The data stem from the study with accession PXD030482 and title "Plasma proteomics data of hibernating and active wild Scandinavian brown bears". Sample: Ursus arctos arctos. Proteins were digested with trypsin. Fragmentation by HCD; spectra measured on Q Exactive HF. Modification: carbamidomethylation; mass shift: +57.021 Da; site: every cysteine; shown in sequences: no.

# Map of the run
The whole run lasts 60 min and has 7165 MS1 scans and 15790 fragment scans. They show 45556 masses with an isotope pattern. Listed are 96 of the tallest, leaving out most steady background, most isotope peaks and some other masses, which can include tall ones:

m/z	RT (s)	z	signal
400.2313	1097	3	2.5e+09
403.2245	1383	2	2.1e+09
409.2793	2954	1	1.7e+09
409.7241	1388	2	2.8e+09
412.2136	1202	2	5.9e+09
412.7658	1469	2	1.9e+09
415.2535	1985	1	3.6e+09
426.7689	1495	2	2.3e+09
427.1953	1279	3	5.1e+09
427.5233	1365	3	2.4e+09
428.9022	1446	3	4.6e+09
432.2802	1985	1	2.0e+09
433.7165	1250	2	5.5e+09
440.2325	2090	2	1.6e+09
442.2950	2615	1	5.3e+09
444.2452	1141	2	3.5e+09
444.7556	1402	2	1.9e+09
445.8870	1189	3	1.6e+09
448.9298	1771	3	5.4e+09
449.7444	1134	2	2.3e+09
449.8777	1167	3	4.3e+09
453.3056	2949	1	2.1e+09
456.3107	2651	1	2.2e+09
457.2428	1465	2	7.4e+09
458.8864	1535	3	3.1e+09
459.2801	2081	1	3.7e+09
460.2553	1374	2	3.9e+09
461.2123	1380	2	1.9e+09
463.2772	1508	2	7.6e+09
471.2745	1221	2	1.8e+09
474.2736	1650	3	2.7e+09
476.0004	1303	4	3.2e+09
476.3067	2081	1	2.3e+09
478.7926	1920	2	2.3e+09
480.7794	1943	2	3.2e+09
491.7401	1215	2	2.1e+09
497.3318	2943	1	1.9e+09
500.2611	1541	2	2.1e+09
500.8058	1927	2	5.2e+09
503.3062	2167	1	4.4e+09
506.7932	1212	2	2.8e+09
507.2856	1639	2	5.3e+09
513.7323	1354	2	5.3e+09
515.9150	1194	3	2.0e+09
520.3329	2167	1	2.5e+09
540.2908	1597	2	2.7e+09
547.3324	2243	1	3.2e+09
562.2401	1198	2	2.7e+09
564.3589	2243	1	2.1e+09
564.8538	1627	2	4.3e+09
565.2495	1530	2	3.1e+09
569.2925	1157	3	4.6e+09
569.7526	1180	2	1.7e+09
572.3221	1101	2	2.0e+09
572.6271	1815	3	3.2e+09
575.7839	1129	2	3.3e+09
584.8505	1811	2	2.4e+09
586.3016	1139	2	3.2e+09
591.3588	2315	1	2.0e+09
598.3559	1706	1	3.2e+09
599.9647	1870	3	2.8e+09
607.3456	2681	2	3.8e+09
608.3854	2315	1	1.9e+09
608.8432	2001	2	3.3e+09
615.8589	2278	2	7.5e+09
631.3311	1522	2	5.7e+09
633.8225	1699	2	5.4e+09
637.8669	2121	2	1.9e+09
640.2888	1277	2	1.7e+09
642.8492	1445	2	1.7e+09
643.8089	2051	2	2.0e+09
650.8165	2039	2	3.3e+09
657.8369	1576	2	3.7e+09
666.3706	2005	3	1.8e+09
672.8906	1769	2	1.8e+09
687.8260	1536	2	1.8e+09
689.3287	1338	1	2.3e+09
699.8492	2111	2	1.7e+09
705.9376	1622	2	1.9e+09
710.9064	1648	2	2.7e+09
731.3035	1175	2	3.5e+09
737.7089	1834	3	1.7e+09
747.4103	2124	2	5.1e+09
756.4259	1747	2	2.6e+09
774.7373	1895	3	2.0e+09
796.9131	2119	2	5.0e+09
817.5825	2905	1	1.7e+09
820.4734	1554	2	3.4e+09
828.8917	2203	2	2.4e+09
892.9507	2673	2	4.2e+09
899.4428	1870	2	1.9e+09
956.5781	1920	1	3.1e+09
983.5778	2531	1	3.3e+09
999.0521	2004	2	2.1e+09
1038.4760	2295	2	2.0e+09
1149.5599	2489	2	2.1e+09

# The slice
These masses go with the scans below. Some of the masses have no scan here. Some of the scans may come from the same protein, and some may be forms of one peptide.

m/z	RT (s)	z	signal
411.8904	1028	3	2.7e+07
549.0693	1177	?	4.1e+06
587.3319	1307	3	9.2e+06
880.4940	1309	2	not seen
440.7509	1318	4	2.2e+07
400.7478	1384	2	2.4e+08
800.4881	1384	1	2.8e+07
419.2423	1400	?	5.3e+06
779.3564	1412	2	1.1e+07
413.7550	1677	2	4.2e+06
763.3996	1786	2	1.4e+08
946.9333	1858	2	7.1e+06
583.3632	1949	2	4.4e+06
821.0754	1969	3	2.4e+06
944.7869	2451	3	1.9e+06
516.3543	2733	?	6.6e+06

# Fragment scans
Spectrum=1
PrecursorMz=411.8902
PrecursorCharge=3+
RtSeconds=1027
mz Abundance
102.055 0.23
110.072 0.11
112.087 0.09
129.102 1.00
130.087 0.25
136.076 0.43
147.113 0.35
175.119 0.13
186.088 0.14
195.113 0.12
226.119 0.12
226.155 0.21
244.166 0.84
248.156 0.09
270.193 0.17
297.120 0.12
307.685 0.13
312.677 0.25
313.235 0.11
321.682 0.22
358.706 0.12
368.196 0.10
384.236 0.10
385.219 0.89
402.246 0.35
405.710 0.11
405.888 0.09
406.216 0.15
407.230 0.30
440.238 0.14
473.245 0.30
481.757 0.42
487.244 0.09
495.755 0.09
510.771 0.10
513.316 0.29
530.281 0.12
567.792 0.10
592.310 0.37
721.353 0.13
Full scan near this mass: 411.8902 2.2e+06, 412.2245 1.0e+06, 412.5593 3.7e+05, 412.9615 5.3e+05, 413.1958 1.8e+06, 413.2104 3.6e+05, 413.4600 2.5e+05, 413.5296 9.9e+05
ID: RLDKEGQYPK (confidence 0.99)
Labelled peaks: 102.055 = imm(E); 112.087 = imm(R-17); 129.102 = y1-18; 130.087 = y1-17; 136.076 = imm(Y); 147.113 = y1; 186.088 = int. GQ; 226.155 = y2-18; 244.166 = y2; 248.156 = b4-18^2; 270.193 = b2; 312.677 = b5-18^2; 321.682 = b5^2; 368.196 = b3-17; 385.219 = b3; 405.710 = b7-17^2; 405.888 = prec-18^3; 406.216 = prec-17^3; 407.230 = y3; 487.244 = b8-17^2; 495.755 = b8^2; 513.316 = b4; 530.281 = y9-18^2; 592.310 = y5; 721.353 = y6

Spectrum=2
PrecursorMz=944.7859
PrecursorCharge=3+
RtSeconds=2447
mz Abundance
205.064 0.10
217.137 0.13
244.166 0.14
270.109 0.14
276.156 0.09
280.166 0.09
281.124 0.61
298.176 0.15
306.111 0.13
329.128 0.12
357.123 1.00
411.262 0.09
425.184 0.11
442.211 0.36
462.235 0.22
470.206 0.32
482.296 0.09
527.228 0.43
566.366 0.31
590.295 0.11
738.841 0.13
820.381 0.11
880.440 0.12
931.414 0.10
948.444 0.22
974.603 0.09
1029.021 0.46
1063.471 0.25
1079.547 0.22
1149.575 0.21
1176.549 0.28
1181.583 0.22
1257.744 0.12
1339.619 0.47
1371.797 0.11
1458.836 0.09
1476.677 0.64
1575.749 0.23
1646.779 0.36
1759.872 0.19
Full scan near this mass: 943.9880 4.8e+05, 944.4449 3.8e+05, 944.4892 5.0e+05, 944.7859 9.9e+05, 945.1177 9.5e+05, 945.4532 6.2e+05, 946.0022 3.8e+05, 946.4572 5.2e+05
ID: QNMIGMTPTVIAVHYLDQTEQWEK (confidence 0.90)
Labelled peaks: 276.156 = y2; 280.166 = int. PTV-18; 298.176 = int. PTV; 357.123 = b3-17; 411.262 = int. PTVI; 462.235 = y3; 470.206 = b4-17; 482.296 = int. PTVIA; 527.228 = b5-17; 590.295 = y4; 738.841 = y11^2; 820.381 = y6; 880.440 = y14^2; 931.414 = y7-17; 948.444 = y7; 1029.021 = y17^2; 1063.471 = y8; 1079.547 = y18^2; 1176.549 = y9; 1339.619 = y10; 1476.677 = y11; 1575.749 = y12; 1646.779 = y13; 1759.872 = y14

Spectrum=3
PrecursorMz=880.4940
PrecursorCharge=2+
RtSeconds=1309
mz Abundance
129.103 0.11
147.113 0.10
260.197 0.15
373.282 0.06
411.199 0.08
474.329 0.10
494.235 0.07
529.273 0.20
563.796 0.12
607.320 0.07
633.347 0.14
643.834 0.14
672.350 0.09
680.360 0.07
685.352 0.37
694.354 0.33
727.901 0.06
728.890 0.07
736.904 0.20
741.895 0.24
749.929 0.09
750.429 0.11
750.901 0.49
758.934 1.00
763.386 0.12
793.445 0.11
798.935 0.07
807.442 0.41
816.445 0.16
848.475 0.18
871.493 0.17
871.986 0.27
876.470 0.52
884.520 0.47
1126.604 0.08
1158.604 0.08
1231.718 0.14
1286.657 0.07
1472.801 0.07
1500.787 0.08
ID: KDERPHLPGQQTILK (confidence 0.99)
Labelled peaks: 129.103 = y1-18; 147.113 = y1; 260.197 = y2; 373.282 = y3; 411.199 = int. PGQQ; 474.329 = y4; 529.273 = b4; 643.834 = b11^2; 685.352 = b12-18^2; 694.354 = b12^2; 741.895 = b13-18^2; 749.929 = y13-18^2; 750.429 = y13-18^2 M+1; 750.901 = b13^2; 758.934 = y13^2; 763.386 = b6; 798.935 = b14-17^2; 807.442 = b14^2; 816.445 = y14^2; 848.475 = a7; 871.493 = prec-18^2; 871.986 = prec-17^2; 876.470 = b7; 884.520 = y8; 1158.604 = b10; 1231.718 = y11; 1286.657 = b11; 1472.801 = a13; 1500.787 = b13

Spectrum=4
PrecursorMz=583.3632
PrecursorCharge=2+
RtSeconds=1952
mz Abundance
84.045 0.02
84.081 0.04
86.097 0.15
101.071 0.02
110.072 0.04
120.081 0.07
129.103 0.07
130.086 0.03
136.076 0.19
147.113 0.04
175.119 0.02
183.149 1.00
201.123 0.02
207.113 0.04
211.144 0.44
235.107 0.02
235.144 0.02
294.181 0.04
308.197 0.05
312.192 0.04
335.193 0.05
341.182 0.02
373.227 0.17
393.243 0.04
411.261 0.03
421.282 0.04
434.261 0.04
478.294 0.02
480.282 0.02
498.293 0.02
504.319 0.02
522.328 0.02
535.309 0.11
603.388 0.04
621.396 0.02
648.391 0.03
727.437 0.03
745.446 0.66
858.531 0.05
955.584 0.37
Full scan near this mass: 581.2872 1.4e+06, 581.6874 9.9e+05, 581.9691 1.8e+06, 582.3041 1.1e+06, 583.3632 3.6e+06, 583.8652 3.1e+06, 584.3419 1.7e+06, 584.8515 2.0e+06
ID: PLPLPITVSTK (confidence 0.99)
Labelled peaks: 84.081 = imm(K-17); 86.097 = imm(L/I); 129.103 = y1-18; 130.086 = y1-17; 147.113 = y1; 183.149 = a2; 201.123 = int. TV; 211.144 = b2; 294.181 = int. PIT-18; 308.197 = b3; 312.192 = int. PIT; 335.193 = y3; 373.227 = y7^2; 411.261 = int. PITV; 421.282 = b4; 434.261 = y4; 478.294 = y9^2; 498.293 = int. PITVS; 522.328 = int. PLPIT; 535.309 = y5; 621.396 = int. PLPITV; 648.391 = y6; 727.437 = y7-18; 745.446 = y7; 858.531 = y8; 955.584 = y9

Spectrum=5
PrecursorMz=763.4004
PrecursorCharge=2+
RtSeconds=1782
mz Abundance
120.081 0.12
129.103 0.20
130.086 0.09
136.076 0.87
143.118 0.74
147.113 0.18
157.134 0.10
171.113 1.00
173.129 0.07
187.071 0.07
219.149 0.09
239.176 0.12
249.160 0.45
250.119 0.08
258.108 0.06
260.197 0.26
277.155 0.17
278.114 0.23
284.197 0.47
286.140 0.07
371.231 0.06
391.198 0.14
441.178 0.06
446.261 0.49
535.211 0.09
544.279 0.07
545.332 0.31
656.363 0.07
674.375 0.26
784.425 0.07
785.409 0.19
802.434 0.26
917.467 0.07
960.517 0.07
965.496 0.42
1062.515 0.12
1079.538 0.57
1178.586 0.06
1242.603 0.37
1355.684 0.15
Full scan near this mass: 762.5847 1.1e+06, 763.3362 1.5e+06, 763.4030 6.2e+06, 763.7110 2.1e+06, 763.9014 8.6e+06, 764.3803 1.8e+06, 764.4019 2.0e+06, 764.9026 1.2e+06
ID: AVLYNYQEVGELK (confidence 0.99)
Labelled peaks: 129.103 = y1-18; 130.086 = y1-17; 136.076 = imm(Y); 143.118 = a2; 147.113 = y1; 171.113 = b2; 187.071 = int. GE; 249.160 = int. LY-28; 250.119 = int. YN-28; 258.108 = int. QE; 260.197 = y2; 277.155 = int. LY; 278.114 = int. YN; 284.197 = b3; 286.140 = int. EVG; 371.231 = y3-18; 391.198 = int. LYN; 441.178 = int. YNY; 446.261 = y4; 544.279 = b5-17; 545.332 = y5; 656.363 = y6-18; 674.375 = y6; 784.425 = y7-18; 785.409 = y7-17; 802.434 = y7; 965.496 = y8; 1079.538 = y9; 1242.603 = y10; 1355.684 = y11

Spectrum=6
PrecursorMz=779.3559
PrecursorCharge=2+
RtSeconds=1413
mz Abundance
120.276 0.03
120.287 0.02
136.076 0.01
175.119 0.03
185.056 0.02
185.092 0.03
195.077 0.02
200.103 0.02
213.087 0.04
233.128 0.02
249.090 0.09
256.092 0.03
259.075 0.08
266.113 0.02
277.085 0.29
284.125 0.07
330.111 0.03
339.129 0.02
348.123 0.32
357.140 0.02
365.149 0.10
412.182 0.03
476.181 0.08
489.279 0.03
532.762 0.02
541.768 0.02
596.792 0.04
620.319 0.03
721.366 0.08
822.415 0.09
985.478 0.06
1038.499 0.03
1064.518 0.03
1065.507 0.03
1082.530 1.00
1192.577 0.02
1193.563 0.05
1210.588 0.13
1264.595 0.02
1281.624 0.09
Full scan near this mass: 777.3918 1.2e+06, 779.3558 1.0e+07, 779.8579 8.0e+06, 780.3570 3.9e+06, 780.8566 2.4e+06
ID: M(ox)EAQPYTTMTNVR (confidence 0.99)
Labelled peaks: 136.076 = imm(Y); 175.119 = y1; 200.103 = int. AQ; 213.087 = b2-64; 249.090 = a2; 259.075 = b2-18; 277.085 = b2; 284.125 = b3-64; 330.111 = b3-18; 348.123 = b3; 412.182 = b4-64; 476.181 = b4; 489.279 = y4; 532.762 = y9-18^2; 541.768 = y9^2; 596.792 = y10-18^2; 620.319 = y5; 721.366 = y6; 822.415 = y7; 985.478 = y8; 1064.518 = y9-18; 1065.507 = y9-17; 1082.530 = y9; 1192.577 = y10-18; 1193.563 = y10-17; 1210.588 = y10; 1264.595 = y11-17; 1281.624 = y11

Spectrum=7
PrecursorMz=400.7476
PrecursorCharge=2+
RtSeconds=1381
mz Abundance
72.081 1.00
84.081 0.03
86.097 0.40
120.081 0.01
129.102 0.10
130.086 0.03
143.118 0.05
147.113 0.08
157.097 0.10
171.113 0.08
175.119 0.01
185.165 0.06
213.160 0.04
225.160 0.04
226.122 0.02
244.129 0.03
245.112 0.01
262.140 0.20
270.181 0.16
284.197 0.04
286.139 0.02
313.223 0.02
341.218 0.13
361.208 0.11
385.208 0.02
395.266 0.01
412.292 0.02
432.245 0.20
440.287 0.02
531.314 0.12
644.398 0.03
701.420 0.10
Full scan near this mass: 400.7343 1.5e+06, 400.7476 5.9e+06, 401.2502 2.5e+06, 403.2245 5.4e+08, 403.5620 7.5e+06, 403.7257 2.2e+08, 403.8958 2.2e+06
ID: VGLVAVDK (confidence 0.99)
Labelled peaks: 72.081 = imm(V); 84.081 = imm(K-17); 86.097 = imm(L/I); 129.102 = a2; 130.086 = y1-17; 143.118 = int. GL-28; 147.113 = y1; 157.097 = b2; 171.113 = int. GL; 185.165 = int. LV-28; 213.160 = int. LV; 244.129 = y2-18; 245.112 = y2-17; 262.140 = y2; 270.181 = b3; 284.197 = int. LVA; 286.139 = int. AVD; 341.218 = int. GLVA; 361.208 = y3; 385.208 = int. VAVD; 412.292 = a5; 432.245 = y4; 440.287 = b5; 531.314 = y5; 644.398 = y6; 701.420 = y7

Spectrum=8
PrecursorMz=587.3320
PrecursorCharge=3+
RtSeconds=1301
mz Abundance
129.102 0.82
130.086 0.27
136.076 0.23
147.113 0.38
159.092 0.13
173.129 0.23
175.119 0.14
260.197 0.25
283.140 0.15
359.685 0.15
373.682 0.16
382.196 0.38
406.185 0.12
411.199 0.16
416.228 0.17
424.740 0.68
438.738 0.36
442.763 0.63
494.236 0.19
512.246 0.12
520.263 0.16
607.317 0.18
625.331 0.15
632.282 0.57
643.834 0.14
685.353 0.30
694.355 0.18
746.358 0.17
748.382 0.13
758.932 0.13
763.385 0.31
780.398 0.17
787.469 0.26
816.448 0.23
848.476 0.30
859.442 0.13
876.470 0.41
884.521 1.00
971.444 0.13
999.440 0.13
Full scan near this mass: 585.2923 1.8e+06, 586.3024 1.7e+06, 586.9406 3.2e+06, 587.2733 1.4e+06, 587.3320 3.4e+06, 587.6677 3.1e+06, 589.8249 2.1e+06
Same neutral mass as scan 3, at another charge and at about the same time. The peaks in common include that scan's b7, b11^2, b12^2, y1, y2, y8, y13^2 and y14^2.
ID: KDERPHLPGQQTILK (confidence 0.99)
Labelled peaks: 129.102 = y1-18; 130.086 = y1-17; 147.113 = y1; 260.197 = y2; 283.140 = int. PGQ; 373.682 = b6-17^2; 382.196 = b6^2; 411.199 = int. PGQQ; 438.738 = b7^2; 442.763 = y8^2; 512.246 = b4-17; 520.263 = int. ERPH; 625.331 = int. PGQQTI; 643.834 = b11^2; 685.353 = b12-18^2; 694.355 = b12^2; 746.358 = b6-17; 758.932 = y13^2; 763.385 = b6; 787.469 = y7; 816.448 = y14^2; 848.476 = a7; 859.442 = b7-17; 876.470 = b7; 884.521 = y8

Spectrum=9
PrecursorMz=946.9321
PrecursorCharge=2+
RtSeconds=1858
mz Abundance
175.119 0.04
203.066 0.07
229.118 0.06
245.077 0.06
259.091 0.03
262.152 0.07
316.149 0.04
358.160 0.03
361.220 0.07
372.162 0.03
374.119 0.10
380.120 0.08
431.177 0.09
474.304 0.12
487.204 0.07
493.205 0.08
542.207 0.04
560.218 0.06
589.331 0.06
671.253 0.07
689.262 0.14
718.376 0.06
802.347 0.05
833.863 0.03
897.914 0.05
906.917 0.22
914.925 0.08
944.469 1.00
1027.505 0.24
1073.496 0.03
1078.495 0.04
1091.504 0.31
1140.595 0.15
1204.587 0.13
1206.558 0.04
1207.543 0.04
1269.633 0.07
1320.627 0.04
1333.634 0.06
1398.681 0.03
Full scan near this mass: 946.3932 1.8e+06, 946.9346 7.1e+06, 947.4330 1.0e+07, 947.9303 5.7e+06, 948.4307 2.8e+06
ID: SDLDEEIM(ox)PEEDIVSR (confidence 0.90)
Labelled peaks: 175.119 = y1; 203.066 = b2; 229.118 = int. DL; 245.077 = int. DE; 259.091 = int. EE; 262.152 = y2; 316.149 = b3; 358.160 = int. LDE; 361.220 = y3; 374.119 = int. DEE; 431.177 = b4; 474.304 = y4; 487.204 = int. LDEE; 542.207 = b5-18; 560.218 = b5; 589.331 = y5; 671.253 = b6-18; 689.262 = b6; 718.376 = y6; 802.347 = b7; 914.925 = prec-64^2; 944.469 = y8; 1027.505 = y9-64; 1073.496 = y9-18; 1091.504 = y9; 1140.595 = y10-64; 1204.587 = y10; 1269.633 = y11-64; 1333.634 = y11; 1398.681 = y12-64

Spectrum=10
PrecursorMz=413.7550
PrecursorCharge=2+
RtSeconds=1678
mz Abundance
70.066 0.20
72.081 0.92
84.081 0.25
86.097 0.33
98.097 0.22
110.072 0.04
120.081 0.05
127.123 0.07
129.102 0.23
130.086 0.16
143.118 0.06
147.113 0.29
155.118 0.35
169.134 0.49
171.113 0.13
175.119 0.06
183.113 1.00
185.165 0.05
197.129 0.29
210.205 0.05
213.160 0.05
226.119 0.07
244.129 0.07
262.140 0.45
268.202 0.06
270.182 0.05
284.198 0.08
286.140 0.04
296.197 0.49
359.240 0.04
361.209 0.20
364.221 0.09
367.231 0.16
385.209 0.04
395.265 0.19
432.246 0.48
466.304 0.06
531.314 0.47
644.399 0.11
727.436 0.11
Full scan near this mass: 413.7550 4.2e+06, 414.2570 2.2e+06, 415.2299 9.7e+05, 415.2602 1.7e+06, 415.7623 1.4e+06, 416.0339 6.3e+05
ID: no reliable match

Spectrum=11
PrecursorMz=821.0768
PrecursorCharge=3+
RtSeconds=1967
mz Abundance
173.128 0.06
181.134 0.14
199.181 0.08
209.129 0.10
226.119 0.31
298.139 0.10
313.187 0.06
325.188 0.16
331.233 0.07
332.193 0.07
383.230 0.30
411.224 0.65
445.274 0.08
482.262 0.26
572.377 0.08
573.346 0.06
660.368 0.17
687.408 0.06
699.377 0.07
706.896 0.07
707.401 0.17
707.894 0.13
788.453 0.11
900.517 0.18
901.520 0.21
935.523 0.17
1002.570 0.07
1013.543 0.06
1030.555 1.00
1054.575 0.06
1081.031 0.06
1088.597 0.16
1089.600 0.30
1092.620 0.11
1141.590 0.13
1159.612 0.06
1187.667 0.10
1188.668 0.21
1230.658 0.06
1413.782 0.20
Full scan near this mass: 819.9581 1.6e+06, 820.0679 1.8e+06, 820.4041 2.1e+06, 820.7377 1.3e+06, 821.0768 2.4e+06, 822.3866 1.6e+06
ID: ADIGCTAGSGKDYAGVFTDAGLALK picked at isotope +3 (confidence 0.60)
Labelled peaks: 331.233 = y3; 572.377 = y6; 687.408 = y7; 788.453 = y8; 935.523 = y9

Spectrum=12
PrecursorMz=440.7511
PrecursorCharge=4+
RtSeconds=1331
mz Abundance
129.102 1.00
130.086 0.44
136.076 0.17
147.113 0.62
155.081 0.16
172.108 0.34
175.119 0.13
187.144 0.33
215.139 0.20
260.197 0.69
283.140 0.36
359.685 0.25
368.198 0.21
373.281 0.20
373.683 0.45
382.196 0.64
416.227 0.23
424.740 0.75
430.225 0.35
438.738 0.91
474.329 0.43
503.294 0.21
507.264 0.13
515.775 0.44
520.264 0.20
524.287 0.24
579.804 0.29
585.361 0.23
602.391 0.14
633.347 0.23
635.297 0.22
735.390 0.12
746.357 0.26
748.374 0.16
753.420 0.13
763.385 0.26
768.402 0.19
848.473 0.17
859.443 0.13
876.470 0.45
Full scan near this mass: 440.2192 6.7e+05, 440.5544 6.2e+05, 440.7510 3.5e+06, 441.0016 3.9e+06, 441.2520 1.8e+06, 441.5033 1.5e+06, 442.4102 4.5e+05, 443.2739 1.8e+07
Same neutral mass as scan 8, at another charge and at about the same time. Recurring here: scan 8's b6, b6^2, b7, b7^2, y1 and y2.
ID: KDERPHLPGQQTILK (confidence 0.99)
Labelled peaks: 129.102 = y1-18; 130.086 = y1-17; 147.113 = y1; 155.081 = int. PG; 187.144 = y3^2; 215.139 = int. TI; 260.197 = y2; 283.140 = int. PGQ; 373.281 = y3; 373.683 = b6-17^2; 382.196 = b6^2; 430.225 = b7-17^2; 438.738 = b7^2; 474.329 = y4; 507.264 = b9-17^2; 515.775 = b9^2; 520.264 = int. ERPH; 579.804 = b10^2; 585.361 = y5-17; 602.391 = y5; 735.390 = a6; 746.357 = b6-17; 763.385 = b6; 848.473 = a7; 859.443 = b7-17; 876.470 = b7

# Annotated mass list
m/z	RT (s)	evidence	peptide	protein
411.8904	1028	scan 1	RLDKEGQYPK	Complement C3 (A0A8M1FPW0)
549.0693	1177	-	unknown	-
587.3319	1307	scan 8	KDERPHLPGQQTILK	Complement C3 (A0A8M1FPW0)
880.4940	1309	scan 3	KDERPHLPGQQTILK	Complement C3 (A0A8M1FPW0)
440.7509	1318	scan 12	KDERPHLPGQQTILK	Complement C3 (A0A8M1FPW0)
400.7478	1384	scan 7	VGLVAVDK	Complement C3 (A0A8M1FPW0)
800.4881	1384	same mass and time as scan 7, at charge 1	VGLVAVDK	Complement C3 (A0A8M1FPW0)
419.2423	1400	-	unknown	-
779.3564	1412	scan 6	M(ox)EAQPYTTMTNVR	Complement C3 (A0A8M1FPW0)
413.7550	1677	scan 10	unknown	-
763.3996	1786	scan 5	AVLYNYQEVGELK	Complement C3 (A0A8M1FPW0)
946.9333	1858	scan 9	SDLDEEIM(ox)PEEDIVSR	Complement C3 (A0A8M1FPW0)
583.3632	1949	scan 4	PLPLPITVSTK	Complement C3 (A0A8M1FPW0)
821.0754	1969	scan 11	ADIGCTAGSGKDYAGVFTDAGLALK picked at isotope +3 (uncertain)	Complement C3 (A0A8M1FPW0), if the peptide is right
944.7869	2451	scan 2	QNMIGMTPTVIAVHYLDQTEQWEK	Complement C3 (A0A8M1FPW0)
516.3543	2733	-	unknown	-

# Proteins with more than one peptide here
- Scans 1, 2, 3, 4, 5, 6, 7, 8, 9 and 12: 8 peptides of Complement C3 (C3, A0A8M1FPW0, Ursus maritimus). These scans cover residues 416-426, 440-452, 569-583, 592-599, 678-687, 750-765, 850-862 and 1014-1037 of its 1663 residues. Scan 11 may belong here too.